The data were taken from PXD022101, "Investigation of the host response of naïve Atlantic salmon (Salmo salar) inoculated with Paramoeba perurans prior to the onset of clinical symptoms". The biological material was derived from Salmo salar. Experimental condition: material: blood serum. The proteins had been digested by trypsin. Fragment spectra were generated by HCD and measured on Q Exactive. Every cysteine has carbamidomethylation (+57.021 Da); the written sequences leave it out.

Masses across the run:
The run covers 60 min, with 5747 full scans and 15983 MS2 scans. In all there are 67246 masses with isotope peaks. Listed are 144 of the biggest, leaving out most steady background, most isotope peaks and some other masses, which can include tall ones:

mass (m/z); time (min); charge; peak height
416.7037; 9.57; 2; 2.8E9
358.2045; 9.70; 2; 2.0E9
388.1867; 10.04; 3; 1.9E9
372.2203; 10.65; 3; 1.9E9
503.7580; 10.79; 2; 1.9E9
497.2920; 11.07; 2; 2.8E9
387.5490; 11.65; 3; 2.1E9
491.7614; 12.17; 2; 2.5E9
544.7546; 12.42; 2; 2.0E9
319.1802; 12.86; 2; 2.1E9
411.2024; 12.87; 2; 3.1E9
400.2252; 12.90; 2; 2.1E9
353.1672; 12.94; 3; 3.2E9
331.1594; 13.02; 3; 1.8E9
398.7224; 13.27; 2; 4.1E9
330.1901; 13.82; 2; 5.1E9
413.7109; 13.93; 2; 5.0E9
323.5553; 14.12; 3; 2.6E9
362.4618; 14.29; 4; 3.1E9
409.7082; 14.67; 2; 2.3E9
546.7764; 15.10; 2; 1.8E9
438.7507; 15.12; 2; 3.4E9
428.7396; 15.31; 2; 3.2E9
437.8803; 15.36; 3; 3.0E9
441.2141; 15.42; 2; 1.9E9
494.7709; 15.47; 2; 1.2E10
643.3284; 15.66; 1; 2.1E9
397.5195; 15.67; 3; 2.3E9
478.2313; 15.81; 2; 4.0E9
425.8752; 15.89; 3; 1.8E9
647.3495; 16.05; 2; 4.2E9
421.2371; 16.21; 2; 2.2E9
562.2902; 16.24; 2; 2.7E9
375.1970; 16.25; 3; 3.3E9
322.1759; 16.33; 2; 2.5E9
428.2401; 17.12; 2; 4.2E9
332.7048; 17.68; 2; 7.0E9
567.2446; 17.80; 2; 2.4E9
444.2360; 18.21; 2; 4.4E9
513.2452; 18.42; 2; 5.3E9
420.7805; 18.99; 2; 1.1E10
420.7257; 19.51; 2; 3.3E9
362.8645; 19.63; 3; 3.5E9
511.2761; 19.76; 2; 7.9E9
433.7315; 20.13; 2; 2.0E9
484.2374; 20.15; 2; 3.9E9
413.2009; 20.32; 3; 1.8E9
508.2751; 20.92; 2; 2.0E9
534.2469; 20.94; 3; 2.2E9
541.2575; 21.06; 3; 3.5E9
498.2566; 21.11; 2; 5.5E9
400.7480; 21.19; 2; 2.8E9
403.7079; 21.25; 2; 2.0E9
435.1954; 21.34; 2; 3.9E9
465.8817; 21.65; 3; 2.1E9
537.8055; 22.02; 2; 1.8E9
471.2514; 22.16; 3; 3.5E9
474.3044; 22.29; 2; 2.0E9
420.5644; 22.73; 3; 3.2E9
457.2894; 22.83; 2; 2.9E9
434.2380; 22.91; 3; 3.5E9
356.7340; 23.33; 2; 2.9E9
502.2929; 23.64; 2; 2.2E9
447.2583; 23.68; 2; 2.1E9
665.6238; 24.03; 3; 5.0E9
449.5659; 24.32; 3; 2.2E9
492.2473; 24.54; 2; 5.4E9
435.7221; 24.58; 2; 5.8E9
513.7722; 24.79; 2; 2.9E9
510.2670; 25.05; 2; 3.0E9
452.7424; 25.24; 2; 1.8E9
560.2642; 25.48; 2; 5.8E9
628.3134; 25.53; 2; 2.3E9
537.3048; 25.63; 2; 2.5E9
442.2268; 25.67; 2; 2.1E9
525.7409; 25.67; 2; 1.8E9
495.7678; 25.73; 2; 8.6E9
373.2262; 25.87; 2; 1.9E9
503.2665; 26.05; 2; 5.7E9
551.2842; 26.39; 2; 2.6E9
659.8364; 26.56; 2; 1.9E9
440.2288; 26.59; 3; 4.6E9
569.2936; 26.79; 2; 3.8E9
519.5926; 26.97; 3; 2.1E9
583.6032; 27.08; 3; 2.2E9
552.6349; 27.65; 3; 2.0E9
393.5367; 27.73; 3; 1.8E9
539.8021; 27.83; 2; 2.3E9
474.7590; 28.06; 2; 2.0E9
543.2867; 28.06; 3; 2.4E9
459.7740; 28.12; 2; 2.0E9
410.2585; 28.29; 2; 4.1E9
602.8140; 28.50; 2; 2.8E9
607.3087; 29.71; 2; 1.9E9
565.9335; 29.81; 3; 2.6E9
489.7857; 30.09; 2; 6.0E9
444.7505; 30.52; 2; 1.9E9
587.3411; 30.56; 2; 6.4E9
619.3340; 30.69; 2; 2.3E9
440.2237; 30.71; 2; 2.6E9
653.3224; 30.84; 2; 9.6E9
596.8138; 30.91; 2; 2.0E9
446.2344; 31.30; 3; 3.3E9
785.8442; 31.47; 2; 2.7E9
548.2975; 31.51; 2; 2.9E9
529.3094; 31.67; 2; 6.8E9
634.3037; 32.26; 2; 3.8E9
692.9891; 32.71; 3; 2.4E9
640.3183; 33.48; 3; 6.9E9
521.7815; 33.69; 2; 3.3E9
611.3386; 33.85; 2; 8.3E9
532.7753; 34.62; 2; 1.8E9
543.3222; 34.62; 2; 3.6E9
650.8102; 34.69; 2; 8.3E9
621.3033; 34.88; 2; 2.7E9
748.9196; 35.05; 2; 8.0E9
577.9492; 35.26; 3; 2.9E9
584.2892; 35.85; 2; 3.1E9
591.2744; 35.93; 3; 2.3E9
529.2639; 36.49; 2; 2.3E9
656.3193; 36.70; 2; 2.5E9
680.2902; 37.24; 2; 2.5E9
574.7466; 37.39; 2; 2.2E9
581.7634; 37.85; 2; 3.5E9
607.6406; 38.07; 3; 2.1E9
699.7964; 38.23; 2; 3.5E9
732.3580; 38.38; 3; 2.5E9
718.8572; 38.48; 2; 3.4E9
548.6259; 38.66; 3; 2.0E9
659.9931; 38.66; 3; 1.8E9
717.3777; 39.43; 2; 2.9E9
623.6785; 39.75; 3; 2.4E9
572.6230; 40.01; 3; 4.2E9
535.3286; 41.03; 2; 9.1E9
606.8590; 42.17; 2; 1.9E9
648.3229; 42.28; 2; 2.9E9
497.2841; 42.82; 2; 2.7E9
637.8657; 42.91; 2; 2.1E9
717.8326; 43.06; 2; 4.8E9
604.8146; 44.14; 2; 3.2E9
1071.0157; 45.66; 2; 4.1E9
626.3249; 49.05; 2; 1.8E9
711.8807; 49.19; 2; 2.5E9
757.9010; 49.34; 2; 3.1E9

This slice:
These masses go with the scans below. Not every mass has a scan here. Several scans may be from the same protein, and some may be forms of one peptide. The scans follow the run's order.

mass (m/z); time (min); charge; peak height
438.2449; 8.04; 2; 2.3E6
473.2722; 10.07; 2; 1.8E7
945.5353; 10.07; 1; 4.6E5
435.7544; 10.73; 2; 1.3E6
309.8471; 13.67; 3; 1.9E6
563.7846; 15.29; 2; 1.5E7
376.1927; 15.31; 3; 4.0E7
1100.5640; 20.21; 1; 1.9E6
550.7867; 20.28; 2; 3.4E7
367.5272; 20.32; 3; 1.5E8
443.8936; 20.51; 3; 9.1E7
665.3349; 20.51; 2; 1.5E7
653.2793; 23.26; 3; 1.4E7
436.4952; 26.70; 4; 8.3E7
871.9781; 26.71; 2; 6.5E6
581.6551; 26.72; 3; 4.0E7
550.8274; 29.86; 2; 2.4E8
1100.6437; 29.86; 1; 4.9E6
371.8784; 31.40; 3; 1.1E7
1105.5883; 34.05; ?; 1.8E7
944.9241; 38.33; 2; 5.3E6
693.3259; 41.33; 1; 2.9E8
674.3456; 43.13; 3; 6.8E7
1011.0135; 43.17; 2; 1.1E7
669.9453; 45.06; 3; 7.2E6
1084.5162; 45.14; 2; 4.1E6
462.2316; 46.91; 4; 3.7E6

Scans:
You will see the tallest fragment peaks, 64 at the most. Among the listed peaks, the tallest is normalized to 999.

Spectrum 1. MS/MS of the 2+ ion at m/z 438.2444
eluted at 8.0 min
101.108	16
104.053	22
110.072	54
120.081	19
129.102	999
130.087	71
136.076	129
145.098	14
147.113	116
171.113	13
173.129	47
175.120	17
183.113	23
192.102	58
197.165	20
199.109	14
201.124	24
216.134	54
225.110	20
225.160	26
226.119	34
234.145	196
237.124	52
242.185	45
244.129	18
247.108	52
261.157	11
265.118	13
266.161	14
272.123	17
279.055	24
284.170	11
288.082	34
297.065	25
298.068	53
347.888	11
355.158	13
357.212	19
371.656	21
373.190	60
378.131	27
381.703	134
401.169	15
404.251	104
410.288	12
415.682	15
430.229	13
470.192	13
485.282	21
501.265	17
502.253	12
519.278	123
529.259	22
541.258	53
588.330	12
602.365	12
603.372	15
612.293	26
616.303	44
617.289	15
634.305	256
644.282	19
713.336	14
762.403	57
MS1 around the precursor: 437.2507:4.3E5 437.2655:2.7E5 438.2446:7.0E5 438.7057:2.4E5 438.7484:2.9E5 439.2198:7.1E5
Putative IDs: {"LKDDGSLK": "50%", "LDKDGSLK": "15%", "KIDDEKK": "10%"}
Interpreted peaks for the first candidate: 147.113 (y(1)); 404.251 (y(4)); 519.278 (y(5)); 634.305 (y(6)); 762.403 (y(7)); 381.703 (y(7)++); 242.185 (b(2)); 357.212 (b(3)); 529.259 (b(5)); 616.303 (b(6)); 129.102 (y(1)-H2O); 130.087 (y(1)-NH3); 501.265 (y(5)-H2O); 502.253 (y(5)-NH3); 617.289 (y(6)-NH3); 373.190 (y(7)-NH3++); 225.160 (b(2)-NH3); 288.082 (int DDG); 101.108 (imm(K))

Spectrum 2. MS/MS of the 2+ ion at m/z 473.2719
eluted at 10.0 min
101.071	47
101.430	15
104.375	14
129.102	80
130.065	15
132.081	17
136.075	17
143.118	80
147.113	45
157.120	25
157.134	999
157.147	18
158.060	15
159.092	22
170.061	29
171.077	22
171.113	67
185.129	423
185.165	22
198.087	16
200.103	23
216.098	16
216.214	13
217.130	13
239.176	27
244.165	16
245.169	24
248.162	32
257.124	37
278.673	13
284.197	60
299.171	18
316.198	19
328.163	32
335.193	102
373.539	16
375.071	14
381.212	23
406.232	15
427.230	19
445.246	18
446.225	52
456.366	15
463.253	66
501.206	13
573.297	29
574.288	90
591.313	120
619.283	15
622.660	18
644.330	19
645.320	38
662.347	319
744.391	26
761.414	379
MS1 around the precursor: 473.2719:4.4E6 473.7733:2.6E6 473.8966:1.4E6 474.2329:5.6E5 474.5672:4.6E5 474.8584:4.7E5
Putative IDs: {"AIVAQQSTK": "99%"}
Interpreted peaks: 147.113 (y(1)); 248.162 (y(2)); 335.193 (y(3)); 463.253 (y(4)); 591.313 (y(5)); 662.347 (y(6)); 761.414 (y(7)); 381.212 (y(7)++); 185.129 (b(2)); 284.197 (b(3)); 129.102 (y(1)-H2O); 446.225 (y(4)-NH3); 573.297 (y(5)-H2O); 574.288 (y(5)-NH3); 644.330 (y(6)-H2O); 645.320 (y(6)-NH3); 744.391 (y(7)-NH3); 157.134 (a(2)); 143.118 (int VA-CO); 171.113 (int VA); 198.087 (int QS-H2O); 200.103 (int AQ); 216.098 (int QS); 257.124 (int QQ); 299.171 (int VAQ); 328.163 (int AQQ); 427.230 (int VAQQ); 101.071 (imm(Q))

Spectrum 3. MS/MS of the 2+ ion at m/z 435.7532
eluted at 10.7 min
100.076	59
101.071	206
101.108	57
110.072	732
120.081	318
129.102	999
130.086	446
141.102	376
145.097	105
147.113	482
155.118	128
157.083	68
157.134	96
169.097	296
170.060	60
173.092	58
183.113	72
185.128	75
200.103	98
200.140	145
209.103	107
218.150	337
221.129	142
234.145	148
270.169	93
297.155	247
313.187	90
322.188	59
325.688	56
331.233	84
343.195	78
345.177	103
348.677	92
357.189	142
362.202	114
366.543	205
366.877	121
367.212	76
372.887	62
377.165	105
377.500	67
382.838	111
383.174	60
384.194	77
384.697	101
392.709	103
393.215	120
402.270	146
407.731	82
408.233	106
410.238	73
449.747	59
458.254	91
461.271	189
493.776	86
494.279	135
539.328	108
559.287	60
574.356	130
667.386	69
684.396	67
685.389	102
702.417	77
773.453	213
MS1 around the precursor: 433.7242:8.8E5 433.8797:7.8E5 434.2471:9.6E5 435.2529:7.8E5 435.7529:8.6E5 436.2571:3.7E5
Putative IDs: {"PAQIVQSK": "99%"}
Interpreted peaks: 147.113 (y(1)); 234.145 (y(2)); 362.202 (y(3)); 461.271 (y(4)); 574.356 (y(5)); 702.417 (y(6)); 773.453 (y(7)); 169.097 (b(2)); 297.155 (b(3)); 410.238 (b(4)); 129.102 (y(1)-H2O); 130.086 (y(1)-NH3); 345.177 (y(3)-NH3); 684.396 (y(6)-H2O); 685.389 (y(6)-NH3); 343.195 (y(6)-NH3++); 393.215 (b(4)-NH3); 141.102 (a(2)); 313.187 (int AQI); 101.071 (imm(Q)); 101.108 (imm(K))

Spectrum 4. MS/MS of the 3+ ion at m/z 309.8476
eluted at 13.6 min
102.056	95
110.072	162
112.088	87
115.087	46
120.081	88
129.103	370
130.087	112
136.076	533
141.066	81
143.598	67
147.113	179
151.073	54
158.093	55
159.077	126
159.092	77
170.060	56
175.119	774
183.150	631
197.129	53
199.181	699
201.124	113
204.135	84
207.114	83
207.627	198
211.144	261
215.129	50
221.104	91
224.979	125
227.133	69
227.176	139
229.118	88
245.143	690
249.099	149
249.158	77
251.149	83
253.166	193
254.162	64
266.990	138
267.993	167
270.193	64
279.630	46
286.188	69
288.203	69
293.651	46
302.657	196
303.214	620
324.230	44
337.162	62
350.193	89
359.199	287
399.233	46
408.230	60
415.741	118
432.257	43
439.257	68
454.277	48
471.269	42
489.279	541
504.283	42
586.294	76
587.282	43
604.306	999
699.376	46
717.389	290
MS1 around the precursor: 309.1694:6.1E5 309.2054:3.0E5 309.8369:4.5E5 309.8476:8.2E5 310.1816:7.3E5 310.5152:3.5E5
Putative IDs: {"PLLDGEKR": "99%"}
Interpreted peaks: 175.119 (y(1)); 303.214 (y(2)); 432.257 (y(3)); 489.279 (y(4)); 245.143 (y(4)++); 604.306 (y(5)); 302.657 (y(5)++); 717.389 (y(6)); 359.199 (y(6)++); 415.741 (y(7)++); 211.144 (b(2)); 324.230 (b(3)); 439.257 (b(4)); 158.093 (y(1)-NH3); 286.188 (y(2)-NH3); 143.598 (y(2)-NH3++); 207.627 (y(3)-H2O++); 471.269 (y(4)-H2O); 586.294 (y(5)-H2O); 587.282 (y(5)-NH3); 293.651 (y(5)-H2O++); 699.376 (y(6)-H2O); 350.193 (y(6)-H2O++); 183.150 (a(2)); 199.181 (int LL-CO); 201.124 (int LD-CO); 227.176 (int LL); 229.118 (int LD); 102.056 (imm(E)); 112.088 (imm(R-NH3))

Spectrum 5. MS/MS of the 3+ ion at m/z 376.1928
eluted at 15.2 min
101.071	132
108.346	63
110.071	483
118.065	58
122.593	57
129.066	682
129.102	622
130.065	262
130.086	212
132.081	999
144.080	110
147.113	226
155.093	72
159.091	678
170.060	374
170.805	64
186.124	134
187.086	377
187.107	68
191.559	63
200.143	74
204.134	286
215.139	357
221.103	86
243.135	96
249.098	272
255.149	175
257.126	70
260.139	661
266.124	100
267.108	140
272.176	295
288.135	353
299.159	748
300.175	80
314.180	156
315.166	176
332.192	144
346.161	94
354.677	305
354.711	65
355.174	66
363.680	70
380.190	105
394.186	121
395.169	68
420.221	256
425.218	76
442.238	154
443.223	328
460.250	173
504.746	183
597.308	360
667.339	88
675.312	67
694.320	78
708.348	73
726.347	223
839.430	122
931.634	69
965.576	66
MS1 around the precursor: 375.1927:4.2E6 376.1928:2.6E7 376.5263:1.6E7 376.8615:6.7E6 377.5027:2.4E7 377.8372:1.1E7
Putative IDs: {"TWLEHQQGK": "99%"}
Interpreted peaks: 147.113 (y(1)); 204.134 (y(2)); 332.192 (y(3)); 460.250 (y(4)); 597.308 (y(5)); 299.159 (y(5)++); 726.347 (y(6)); 363.680 (y(6)++); 839.430 (y(7)); 420.221 (y(7)++); 288.135 (b(2)); 129.102 (y(1)-H2O); 130.086 (y(1)-NH3); 186.124 (y(2)-H2O); 187.107 (y(2)-NH3); 314.180 (y(3)-H2O); 315.166 (y(3)-NH3); 442.238 (y(4)-H2O); 443.223 (y(4)-NH3); 708.348 (y(6)-H2O); 354.677 (y(6)-H2O++); 504.746 (y(8)-NH3++); 260.139 (a(2)); 215.139 (int LE-CO); 243.135 (int LE); 249.098 (int EH-H2O); 257.126 (int QQ); 266.124 (int HQ); 267.108 (int EH); 380.190 (int LEH); 395.169 (int EHQ); 101.071 (imm(Q)); 110.071 (imm(H)); 159.091 (imm(W))

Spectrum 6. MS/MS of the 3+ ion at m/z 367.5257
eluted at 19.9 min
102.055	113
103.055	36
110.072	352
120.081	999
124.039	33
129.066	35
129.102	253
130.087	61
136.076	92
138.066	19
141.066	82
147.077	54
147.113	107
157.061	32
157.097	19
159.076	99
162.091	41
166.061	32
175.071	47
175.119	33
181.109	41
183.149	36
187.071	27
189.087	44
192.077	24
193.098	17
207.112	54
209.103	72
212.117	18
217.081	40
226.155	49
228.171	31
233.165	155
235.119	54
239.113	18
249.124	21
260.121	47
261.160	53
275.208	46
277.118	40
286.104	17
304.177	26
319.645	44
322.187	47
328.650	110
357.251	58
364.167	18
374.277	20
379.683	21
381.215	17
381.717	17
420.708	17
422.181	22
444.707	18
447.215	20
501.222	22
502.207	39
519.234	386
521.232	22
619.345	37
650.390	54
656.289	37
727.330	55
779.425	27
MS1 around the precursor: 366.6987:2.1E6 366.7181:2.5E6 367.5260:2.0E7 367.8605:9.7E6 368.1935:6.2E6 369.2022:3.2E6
Putative IDs: {"LFLAHPSCR": "99%"}
Interpreted peaks: 175.119 (y(1)); 422.181 (y(3)); 519.234 (y(4)); 260.121 (y(4)++); 656.289 (y(5)); 328.650 (y(5)++); 727.330 (y(6)); 364.167 (y(6)++); 420.708 (y(7)++); 261.160 (b(2)); 501.222 (y(4)-H2O); 502.207 (y(4)-NH3); 319.645 (y(5)-H2O++); 233.165 (a(2)); 181.109 (int AH-CO); 209.103 (int AH); 235.119 (int HP); 322.187 (int LAH); 110.072 (imm(H)); 120.081 (imm(F))

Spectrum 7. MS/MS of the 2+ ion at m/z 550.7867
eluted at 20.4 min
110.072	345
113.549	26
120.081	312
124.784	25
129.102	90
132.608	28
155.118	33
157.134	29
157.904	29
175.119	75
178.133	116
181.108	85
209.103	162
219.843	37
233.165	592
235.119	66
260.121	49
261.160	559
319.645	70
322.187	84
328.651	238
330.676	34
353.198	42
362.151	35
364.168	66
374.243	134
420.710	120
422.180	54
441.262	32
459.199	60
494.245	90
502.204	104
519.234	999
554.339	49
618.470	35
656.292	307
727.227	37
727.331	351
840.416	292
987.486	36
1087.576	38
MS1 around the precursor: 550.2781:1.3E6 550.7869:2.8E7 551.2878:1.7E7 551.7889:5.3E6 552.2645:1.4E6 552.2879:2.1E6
Same neutral mass as scan 6, at another charge and at about the same time. Recurring here: scan 6's y(3), y(4), y(4)++, y(5), y(5)++, y(6), y(6)++ and y(7)++.
Putative IDs: {"LFLAHPSCR": "99%"}
Interpreted peaks: 175.119 (y(1)); 422.180 (y(3)); 519.234 (y(4)); 260.121 (y(4)++); 656.292 (y(5)); 328.651 (y(5)++); 727.331 (y(6)); 364.168 (y(6)++); 840.416 (y(7)); 420.710 (y(7)++); 987.486 (y(8)); 494.245 (y(8)++); 261.160 (b(2)); 374.243 (b(3)); 502.204 (y(4)-NH3); 319.645 (y(5)-H2O++); 233.165 (a(2)); 181.108 (int AH-CO); 209.103 (int AH); 235.119 (int HP); 322.187 (int LAH); 110.072 (imm(H)); 120.081 (imm(F))

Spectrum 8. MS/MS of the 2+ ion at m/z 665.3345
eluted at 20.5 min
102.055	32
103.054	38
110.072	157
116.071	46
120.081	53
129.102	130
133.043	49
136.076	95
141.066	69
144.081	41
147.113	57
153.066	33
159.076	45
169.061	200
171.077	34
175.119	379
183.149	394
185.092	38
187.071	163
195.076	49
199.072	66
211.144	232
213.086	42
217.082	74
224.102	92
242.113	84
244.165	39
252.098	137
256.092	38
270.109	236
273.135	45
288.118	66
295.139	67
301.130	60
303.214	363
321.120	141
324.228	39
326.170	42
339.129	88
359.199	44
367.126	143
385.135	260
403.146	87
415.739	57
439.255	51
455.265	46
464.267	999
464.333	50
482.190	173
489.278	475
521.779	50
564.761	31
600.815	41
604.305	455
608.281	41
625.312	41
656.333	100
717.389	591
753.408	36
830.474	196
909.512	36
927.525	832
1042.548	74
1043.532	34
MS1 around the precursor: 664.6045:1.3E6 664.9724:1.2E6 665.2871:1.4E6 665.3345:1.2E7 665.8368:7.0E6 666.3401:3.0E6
Compared with scan 4, the neutral mass is about 402.13 Da heavier. Shared peaks include that scan's y(1), y(2), y(4), y(5), y(6), y(6)++ and y(7)++.
Putative IDs: {"EGTDPLLDGEKR": "99%"}
Interpreted peaks: 175.119 (y(1)); 303.214 (y(2)); 489.278 (y(4)); 604.305 (y(5)); 717.389 (y(6)); 359.199 (y(6)++); 830.474 (y(7)); 415.739 (y(7)++); 927.525 (y(8)); 464.267 (y(8)++); 1042.548 (y(9)); 521.779 (y(9)++); 600.815 (y(11)++); 187.071 (b(2)); 288.118 (b(3)); 403.146 (b(4)); 909.512 (y(8)-H2O); 455.265 (y(8)-H2O++); 169.061 (b(2)-H2O); 270.109 (b(3)-H2O); 385.135 (b(4)-H2O); 482.190 (b(5)-H2O); 102.055 (a(1)); 159.076 (a(2)); 656.333 (parent-H2O++); 183.149 (int PL-CO); 185.092 (int DP-CO); 199.072 (int TD-H2O); 211.144 (int PL); 213.086 (int DP); 217.082 (int TD); 324.228 (int PLL); 326.170 (int DPL); 439.255 (int DPLL)

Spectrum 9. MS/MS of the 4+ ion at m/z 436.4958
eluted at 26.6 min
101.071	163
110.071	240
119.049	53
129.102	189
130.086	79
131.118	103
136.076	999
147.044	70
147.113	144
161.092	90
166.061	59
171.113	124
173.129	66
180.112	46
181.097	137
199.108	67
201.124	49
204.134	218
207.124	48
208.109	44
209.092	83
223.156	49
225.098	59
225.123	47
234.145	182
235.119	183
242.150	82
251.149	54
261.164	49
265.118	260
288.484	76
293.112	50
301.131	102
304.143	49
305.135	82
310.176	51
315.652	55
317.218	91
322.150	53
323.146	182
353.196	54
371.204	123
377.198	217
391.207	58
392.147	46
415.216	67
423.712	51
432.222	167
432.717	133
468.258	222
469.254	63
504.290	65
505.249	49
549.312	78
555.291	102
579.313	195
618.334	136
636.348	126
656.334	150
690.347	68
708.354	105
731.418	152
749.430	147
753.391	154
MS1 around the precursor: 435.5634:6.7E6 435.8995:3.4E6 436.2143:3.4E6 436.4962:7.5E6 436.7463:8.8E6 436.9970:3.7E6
Putative IDs: {"GQHILSLIQPTSPHSK": "99%"}
Interpreted peaks: 147.113 (y(1)); 234.145 (y(2)); 371.204 (y(3)); 468.258 (y(4)); 555.291 (y(5)); 656.334 (y(6)); 753.391 (y(7)); 377.198 (y(7)++); 323.146 (b(3)); 549.312 (b(5)); 636.348 (b(6)); 749.430 (b(7)); 129.102 (y(1)-H2O); 130.086 (y(1)-NH3); 353.196 (y(3)-H2O); 432.222 (y(8)-H2O++); 432.717 (y(8)-NH3++); 305.135 (b(3)-H2O); 618.334 (b(6)-H2O); 731.418 (b(7)-H2O); 304.143 (int SPH-H2O); 322.150 (int SPH); 101.071 (imm(Q)); 110.071 (imm(H))

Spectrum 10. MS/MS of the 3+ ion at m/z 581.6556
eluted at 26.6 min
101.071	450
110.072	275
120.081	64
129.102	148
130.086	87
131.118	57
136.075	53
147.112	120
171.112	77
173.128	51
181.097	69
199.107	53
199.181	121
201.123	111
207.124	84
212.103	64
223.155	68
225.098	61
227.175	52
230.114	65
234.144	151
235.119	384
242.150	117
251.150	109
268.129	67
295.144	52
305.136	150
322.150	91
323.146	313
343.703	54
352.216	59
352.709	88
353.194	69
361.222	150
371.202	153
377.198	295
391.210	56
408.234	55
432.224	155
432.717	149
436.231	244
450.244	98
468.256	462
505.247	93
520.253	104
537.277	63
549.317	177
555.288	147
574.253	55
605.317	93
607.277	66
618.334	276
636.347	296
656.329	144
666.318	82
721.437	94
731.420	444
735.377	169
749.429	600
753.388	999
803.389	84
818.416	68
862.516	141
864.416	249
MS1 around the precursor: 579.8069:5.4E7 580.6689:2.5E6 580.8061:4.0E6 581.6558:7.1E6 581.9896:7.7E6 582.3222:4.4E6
The same neutral mass as scan 9, in a different charge state and at about the same time. Recurring here: that scan's y(1), y(2), y(3), y(4), y(5), y(6), y(7) and y(7)++.
Putative IDs: {"GQHILSLIQPTSPHSK": "99%"}
Interpreted peaks: 147.112 (y(1)); 234.144 (y(2)); 371.202 (y(3)); 468.256 (y(4)); 555.288 (y(5)); 656.329 (y(6)); 753.388 (y(7)); 377.198 (y(7)++); 323.146 (b(3)); 436.231 (b(4)); 549.317 (b(5)); 636.347 (b(6)); 749.429 (b(7)); 862.516 (b(8)); 129.102 (y(1)-H2O); 130.086 (y(1)-NH3); 353.194 (y(3)-H2O); 450.244 (y(4)-H2O); 537.277 (y(5)-H2O); 735.377 (y(7)-H2O); 864.416 (y(8)-NH3); 432.224 (y(8)-H2O++); 432.717 (y(8)-NH3++); 305.136 (b(3)-H2O); 618.334 (b(6)-H2O); 731.420 (b(7)-H2O); 408.234 (a(4)); 721.437 (a(7)); 171.112 (int PT-CO); 173.128 (int LS-CO); 181.097 (int PT-H2O); 199.107 (int PT); 199.181 (int IL-CO); 201.123 (int LS); 207.124 (int PH-CO); 223.155 (int HI-CO); 225.098 (int HS); 227.175 (int IL); 235.119 (int PH); 242.150 (int IQ); 251.150 (int HI); 322.150 (int SPH); 520.253 (int PTSPH); 101.071 (imm(Q)); 110.072 (imm(H))

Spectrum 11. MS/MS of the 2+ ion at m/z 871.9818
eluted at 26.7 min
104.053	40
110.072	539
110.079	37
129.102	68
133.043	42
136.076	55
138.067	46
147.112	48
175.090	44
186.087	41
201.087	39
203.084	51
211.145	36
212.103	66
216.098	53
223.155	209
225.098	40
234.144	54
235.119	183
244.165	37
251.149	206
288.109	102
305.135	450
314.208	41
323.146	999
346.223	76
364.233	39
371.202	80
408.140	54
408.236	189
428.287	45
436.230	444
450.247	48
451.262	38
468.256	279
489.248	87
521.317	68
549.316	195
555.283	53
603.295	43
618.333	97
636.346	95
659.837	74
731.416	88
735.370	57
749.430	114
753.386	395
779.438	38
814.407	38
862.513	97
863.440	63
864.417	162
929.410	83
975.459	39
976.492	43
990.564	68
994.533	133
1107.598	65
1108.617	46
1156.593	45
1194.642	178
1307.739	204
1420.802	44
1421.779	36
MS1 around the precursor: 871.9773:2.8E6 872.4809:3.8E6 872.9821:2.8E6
Same neutral mass as scan 10, in a different charge state and at about the same time. Recurring here: that scan's b(7), b(8), y(1), y(2), y(3), y(4), y(5) and y(7).
Putative IDs: {"GQHILSLIQPTSPHSK": "99%"}
Interpreted peaks: 147.112 (y(1)); 234.144 (y(2)); 371.202 (y(3)); 468.256 (y(4)); 555.283 (y(5)); 753.386 (y(7)); 994.533 (y(9)); 1107.598 (y(10)); 1194.642 (y(11)); 1307.739 (y(12)); 1420.802 (y(13)); 779.438 (y(14)++); 186.087 (b(2)); 323.146 (b(3)); 436.230 (b(4)); 549.316 (b(5)); 636.346 (b(6)); 749.430 (b(7)); 862.513 (b(8)); 990.564 (b(9)); 129.102 (y(1)-H2O); 450.247 (y(4)-H2O); 735.370 (y(7)-H2O); 863.440 (y(8)-H2O); 864.417 (y(8)-NH3); 489.248 (y(9)-NH3++); 305.135 (b(3)-H2O); 618.333 (b(6)-H2O); 731.416 (b(7)-H2O); 408.236 (a(4)); 521.317 (a(5)); 223.155 (int HI-CO); 225.098 (int HS); 235.119 (int PH); 251.149 (int HI); 314.208 (int ILS); 364.233 (int HIL); 451.262 (int HILS); 110.072 (imm(H))

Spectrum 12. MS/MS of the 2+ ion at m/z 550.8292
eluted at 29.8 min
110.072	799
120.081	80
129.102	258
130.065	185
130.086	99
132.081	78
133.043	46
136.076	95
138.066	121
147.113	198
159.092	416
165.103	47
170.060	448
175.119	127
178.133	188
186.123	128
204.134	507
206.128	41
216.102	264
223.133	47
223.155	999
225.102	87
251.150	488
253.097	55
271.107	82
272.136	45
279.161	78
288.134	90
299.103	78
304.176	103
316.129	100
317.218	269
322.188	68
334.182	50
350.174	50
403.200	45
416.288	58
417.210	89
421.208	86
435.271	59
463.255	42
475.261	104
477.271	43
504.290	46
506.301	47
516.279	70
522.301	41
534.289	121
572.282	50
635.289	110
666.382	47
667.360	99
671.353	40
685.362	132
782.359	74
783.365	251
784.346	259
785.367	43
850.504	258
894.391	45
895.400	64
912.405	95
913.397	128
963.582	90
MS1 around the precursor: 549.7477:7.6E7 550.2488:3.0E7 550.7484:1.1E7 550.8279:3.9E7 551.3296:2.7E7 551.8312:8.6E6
Putative IDs: {"HIALSYVIGK": "99%"}
Interpreted peaks: 147.113 (y(1)); 204.134 (y(2)); 317.218 (y(3)); 416.288 (y(4)); 666.382 (y(6)); 850.504 (y(8)); 963.582 (y(9)); 251.150 (b(2)); 322.188 (b(3)); 435.271 (b(4)); 522.301 (b(5)); 685.362 (b(6)); 129.102 (y(1)-H2O); 130.086 (y(1)-NH3); 186.123 (y(2)-H2O); 304.176 (b(3)-H2O); 504.290 (b(5)-H2O); 667.360 (b(6)-H2O); 334.182 (b(6)-H2O++); 223.155 (a(2)); 350.174 (int SYV); 463.255 (int LSYV); 110.072 (imm(H)); 136.076 (imm(Y))

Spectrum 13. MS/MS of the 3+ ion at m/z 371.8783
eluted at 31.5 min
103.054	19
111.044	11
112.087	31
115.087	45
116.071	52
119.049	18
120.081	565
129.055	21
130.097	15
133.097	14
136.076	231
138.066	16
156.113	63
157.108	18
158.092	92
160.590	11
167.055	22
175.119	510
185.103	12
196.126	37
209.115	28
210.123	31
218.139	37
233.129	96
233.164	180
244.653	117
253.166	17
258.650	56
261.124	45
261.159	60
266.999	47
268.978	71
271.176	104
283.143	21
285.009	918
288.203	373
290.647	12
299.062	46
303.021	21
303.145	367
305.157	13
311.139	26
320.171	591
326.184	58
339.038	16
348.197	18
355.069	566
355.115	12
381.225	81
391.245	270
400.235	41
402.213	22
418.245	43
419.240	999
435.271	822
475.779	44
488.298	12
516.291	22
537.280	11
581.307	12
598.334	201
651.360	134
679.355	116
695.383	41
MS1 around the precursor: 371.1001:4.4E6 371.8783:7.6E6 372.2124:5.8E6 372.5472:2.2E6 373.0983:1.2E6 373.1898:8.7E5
Putative IDs: {"YRVPYFIR": "99%"}
Interpreted peaks: 175.119 (y(1)); 288.203 (y(2)); 435.271 (y(3)); 218.139 (y(3)++); 598.334 (y(4)); 695.383 (y(5)); 348.197 (y(5)++); 475.779 (y(7)++); 320.171 (b(2)); 160.590 (b(2)++); 419.240 (b(3)); 210.123 (b(3)++); 516.291 (b(4)); 258.650 (b(4)++); 679.355 (b(5)); 157.108 (y(1)-H2O); 158.092 (y(1)-NH3); 271.176 (y(2)-NH3); 418.245 (y(3)-NH3); 581.307 (y(4)-NH3); 303.145 (b(2)-NH3); 402.213 (b(3)-NH3); 391.245 (a(3)); 488.298 (a(4)); 651.360 (a(5)); 233.129 (int PY-CO); 233.164 (int FI-CO); 261.124 (int PY); 261.159 (int FI); 283.143 (int YF-CO); 311.139 (int YF); 112.087 (imm(R-NH3)); 120.081 (imm(F)); 136.076 (imm(Y))

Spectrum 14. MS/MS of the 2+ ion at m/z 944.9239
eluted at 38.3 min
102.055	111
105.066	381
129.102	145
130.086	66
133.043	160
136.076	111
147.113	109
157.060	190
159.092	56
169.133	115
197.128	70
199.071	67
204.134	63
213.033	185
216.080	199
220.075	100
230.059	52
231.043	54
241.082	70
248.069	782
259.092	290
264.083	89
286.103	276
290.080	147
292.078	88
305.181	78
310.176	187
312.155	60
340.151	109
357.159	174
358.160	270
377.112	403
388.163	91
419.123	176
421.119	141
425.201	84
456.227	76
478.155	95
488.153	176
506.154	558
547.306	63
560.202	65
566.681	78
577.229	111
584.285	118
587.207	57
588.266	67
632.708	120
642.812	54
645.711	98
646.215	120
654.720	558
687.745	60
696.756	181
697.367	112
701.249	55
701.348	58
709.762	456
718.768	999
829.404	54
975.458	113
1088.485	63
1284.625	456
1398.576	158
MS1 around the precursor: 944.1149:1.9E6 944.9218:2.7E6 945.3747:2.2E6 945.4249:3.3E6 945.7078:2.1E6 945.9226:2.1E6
Putative IDs: {"SCEEVPVCVQLYDYK": "99%"}
Interpreted peaks: 147.113 (y(1)); 310.176 (y(2)); 425.201 (y(3)); 588.266 (y(4)); 701.348 (y(5)); 829.404 (y(6)); 1284.625 (y(10)); 642.812 (y(10)++); 248.069 (b(2)); 377.112 (b(3)); 506.154 (b(4)); 129.102 (y(1)-H2O); 130.086 (y(1)-NH3); 456.227 (y(7)-NH3++); 230.059 (b(2)-H2O); 587.207 (b(5)-H2O); 220.075 (a(2)); 340.151 (int EEV-H2O); 357.159 (int PVC); 358.160 (int EEV); 388.163 (int CVQ); 419.123 (int CEE); 584.285 (int PVCVQ); 697.367 (int PVCVQL); 102.055 (imm(E)); 133.043 (imm(C(cam))); 136.076 (imm(Y))

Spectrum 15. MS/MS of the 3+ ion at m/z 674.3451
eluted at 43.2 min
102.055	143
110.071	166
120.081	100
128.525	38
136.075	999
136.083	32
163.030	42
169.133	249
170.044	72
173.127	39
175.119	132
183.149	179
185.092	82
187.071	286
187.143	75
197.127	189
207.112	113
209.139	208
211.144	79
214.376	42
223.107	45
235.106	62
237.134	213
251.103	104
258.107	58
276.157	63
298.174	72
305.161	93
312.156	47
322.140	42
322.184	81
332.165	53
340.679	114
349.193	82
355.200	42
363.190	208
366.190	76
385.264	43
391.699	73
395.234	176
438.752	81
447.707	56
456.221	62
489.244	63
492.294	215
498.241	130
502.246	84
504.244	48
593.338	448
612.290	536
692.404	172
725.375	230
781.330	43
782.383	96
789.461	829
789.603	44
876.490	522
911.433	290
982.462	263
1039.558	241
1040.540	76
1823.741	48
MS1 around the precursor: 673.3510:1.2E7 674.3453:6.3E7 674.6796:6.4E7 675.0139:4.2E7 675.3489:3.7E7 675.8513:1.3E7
Putative IDs: {"HVFNNIGEAYSPVTGIFR": "99%"}
Interpreted peaks: 175.119 (y(1)); 322.184 (y(2)); 492.294 (y(4)); 593.338 (y(5)); 692.404 (y(6)); 789.461 (y(7)); 395.234 (y(7)++); 876.490 (y(8)); 438.752 (y(8)++); 1039.558 (y(9)); 237.134 (b(2)); 498.241 (b(4)); 612.290 (b(5)); 725.375 (b(6)); 363.190 (b(6)++); 782.383 (b(7)); 391.699 (b(7)++); 911.433 (b(8)); 456.221 (b(8)++); 982.462 (b(9)); 305.161 (y(2)-NH3); 366.190 (b(3)-H2O); 447.707 (b(8)-NH3++); 209.139 (a(2)); 169.133 (int PV-CO); 185.092 (int SP); 187.071 (int GE); 197.127 (int PV); 207.112 (int AY-CO); 223.107 (int YS-CO); 235.106 (int AY); 251.103 (int YS); 258.107 (int GEA); 298.174 (int PVT); 322.140 (int AYS); 489.244 (int FNNI); 102.055 (imm(E)); 110.071 (imm(H)); 120.081 (imm(F)); 136.075 (imm(Y))

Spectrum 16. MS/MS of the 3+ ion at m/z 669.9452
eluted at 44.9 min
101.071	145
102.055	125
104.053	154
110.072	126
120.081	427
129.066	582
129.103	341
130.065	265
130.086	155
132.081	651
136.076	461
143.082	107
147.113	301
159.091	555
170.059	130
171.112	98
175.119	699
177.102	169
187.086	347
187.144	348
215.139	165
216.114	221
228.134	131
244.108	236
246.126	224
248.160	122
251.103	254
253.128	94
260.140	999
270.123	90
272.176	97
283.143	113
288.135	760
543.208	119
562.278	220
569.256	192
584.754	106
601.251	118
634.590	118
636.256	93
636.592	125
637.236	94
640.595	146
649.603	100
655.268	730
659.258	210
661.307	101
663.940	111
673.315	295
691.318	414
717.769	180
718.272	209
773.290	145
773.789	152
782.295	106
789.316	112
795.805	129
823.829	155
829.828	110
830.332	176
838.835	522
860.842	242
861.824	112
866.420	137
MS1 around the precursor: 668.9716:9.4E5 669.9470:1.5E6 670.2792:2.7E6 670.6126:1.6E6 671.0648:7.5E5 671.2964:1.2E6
Putative IDs: {"TWIEYWPTSDECNIR, carrying a calcium ion in place of two protons (+37.947 Da) at an undetermined site": "40%"}
Interpreted peaks: 175.119 (y(1)); 562.278 (y(4)); 691.318 (y(5)); 860.842 (y(13)++); 288.135 (b(2)); 673.315 (y(5)-H2O); 795.805 (y(12)-NH3++); 270.123 (b(2)-H2O); 260.140 (a(2)); 663.940 (parent-H2O+++); 102.055 (imm(E)); 136.076 (imm(Y)); 159.091 (imm(W))

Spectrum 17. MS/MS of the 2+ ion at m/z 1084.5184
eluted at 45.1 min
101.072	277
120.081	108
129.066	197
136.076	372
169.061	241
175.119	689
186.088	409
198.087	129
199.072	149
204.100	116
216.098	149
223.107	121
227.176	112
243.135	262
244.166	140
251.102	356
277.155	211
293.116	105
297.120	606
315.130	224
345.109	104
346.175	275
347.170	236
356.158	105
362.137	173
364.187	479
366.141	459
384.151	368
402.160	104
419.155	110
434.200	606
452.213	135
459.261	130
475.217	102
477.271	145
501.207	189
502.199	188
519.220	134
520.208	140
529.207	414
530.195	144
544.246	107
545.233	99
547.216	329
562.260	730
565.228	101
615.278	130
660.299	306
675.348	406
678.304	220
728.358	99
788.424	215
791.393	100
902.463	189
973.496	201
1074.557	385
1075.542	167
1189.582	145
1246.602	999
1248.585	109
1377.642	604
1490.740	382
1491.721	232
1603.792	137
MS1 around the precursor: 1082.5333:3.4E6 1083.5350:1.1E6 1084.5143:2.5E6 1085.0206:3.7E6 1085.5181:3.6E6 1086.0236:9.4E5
Putative IDs: {"EGQSYLLMGDTANLIQSGDR": "99%"}
Interpreted peaks: 175.119 (y(1)); 347.170 (y(3)); 434.200 (y(4)); 562.260 (y(5)); 675.348 (y(6)); 788.424 (y(7)); 902.463 (y(8)); 973.496 (y(9)); 1074.557 (y(10)); 1189.582 (y(11)); 1246.602 (y(12)); 1377.642 (y(13)); 1490.740 (y(14)); 1603.792 (y(15)); 315.130 (b(3)); 402.160 (b(4)); 565.228 (b(5)); 678.304 (b(6)); 791.393 (b(7)); 544.246 (y(5)-H2O); 545.233 (y(5)-NH3); 169.061 (b(2)-H2O); 297.120 (b(3)-H2O); 384.151 (b(4)-H2O); 547.216 (b(5)-H2O); 660.299 (b(6)-H2O); 186.088 (int GQ); 198.087 (int QS-H2O); 216.098 (int QS); 223.107 (int SY-CO); 227.176 (int LL); 251.102 (int SY); 277.155 (int YL); 346.175 (int SYL-H2O); 364.187 (int SYL); 477.271 (int SYLL); 101.072 (imm(Q)); 136.076 (imm(Y))

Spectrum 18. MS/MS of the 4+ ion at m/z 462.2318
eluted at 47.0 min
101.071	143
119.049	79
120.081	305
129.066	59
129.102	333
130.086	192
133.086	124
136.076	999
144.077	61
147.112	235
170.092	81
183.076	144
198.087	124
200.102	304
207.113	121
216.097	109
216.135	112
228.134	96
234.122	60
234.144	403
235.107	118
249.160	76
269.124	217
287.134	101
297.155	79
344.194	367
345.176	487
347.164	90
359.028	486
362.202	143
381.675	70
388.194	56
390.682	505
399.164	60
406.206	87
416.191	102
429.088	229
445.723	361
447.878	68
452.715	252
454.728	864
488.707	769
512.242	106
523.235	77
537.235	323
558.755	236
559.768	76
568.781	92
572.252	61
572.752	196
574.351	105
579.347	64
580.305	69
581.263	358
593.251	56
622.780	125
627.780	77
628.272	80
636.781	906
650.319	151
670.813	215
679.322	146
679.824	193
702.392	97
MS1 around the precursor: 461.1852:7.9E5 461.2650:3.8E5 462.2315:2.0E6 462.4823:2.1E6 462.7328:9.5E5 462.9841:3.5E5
Putative IDs: no reliable match

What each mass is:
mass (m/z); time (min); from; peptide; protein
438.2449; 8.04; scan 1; LKDDGSLK (uncertain); -
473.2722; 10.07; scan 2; AIVAQQSTK; Heavy metal-binding protein HIP isoform X1 (A0ABM3F4X4)
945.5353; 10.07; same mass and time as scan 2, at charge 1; AIVAQQSTK; Heavy metal-binding protein HIP isoform X1 (A0ABM3F4X4)
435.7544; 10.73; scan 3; PAQIVQSK; Alpha-2-macroglobulin (A0ABM3FAY5)
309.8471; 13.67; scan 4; PLLDGEKR; Complement C3 isoform X1 (A0A1S3L7F1)
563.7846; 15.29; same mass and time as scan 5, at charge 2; TWLEHQQGK; Alpha-2-macroglobulin (A0ABM3FAY5)
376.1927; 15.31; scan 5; TWLEHQQGK; Alpha-2-macroglobulin (A0ABM3FAY5)
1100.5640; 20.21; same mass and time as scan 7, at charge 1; LFLAHPSCR; Complement C3 isoform X1 (A0A1S3L7F1)
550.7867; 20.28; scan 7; LFLAHPSCR; Complement C3 isoform X1 (A0A1S3L7F1)
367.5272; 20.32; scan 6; LFLAHPSCR; Complement C3 isoform X1 (A0A1S3L7F1)
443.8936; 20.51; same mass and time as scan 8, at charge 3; EGTDPLLDGEKR; Complement C3 isoform X1 (A0A1S3L7F1)
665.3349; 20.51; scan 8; EGTDPLLDGEKR; Complement C3 isoform X1 (A0A1S3L7F1)
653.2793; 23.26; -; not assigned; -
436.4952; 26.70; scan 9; GQHILSLIQPTSPHSK; Alpha-2-macroglobulin (A0ABM3FAY5)
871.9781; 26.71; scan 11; GQHILSLIQPTSPHSK; Alpha-2-macroglobulin (A0ABM3FAY5)
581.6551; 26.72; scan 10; GQHILSLIQPTSPHSK; Alpha-2-macroglobulin (A0ABM3FAY5)
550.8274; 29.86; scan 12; HIALSYVIGK; Alpha-2-macroglobulin (A0ABM3FAY5)
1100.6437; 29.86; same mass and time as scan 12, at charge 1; HIALSYVIGK; Alpha-2-macroglobulin (A0ABM3FAY5)
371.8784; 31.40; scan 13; YRVPYFIR; Alpha-2-macroglobulin (A0ABM3FAY5)
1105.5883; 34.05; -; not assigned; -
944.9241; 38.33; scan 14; SCEEVPVCVQLYDYK; pros1
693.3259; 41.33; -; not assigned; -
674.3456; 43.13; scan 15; HVFNNIGEAYSPVTGIFR; Heavy metal-binding protein HIP isoform X1 (A0ABM3F4X4)
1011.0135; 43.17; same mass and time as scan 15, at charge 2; HVFNNIGEAYSPVTGIFR; Heavy metal-binding protein HIP isoform X1 (A0ABM3F4X4)
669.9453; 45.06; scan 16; TWIEYWPTSDECNIR, carrying a calcium ion in place of two protons (+37.947 Da) at an undetermined site (only a guess); Complement C3 isoform X1 (A0A1S3L7F1), if the peptide is right
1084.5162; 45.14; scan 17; EGQSYLLMGDTANLIQSGDR; Complement C3 isoform X1 (A0A1S3L7F1)
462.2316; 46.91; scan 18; not assigned; -

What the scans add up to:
- Scans 2 and 15: 2 peptides of Heavy metal-binding protein HIP isoform X1 (LOC123743801, A0ABM3F4X4). These scans cover residues 56-64 and 164-181 of its 268 residues.
- Scans 3, 5, 9, 10, 11, 12 and 13: 5 peptides of Alpha-2-macroglobulin (LOC106612537, A0ABM3FAY5). These scans cover residues 349-358, 446-469 and 1081-1097 of its 1472 residues.
- Scans 4, 6, 7, 8 and 17: 4 peptides of Complement C3 isoform X1 (LOC106564830, A0A1S3L7F1). These scans cover residues 1559-1579 and 1586-1605 of its 1652 residues. Scan 16 may belong here too.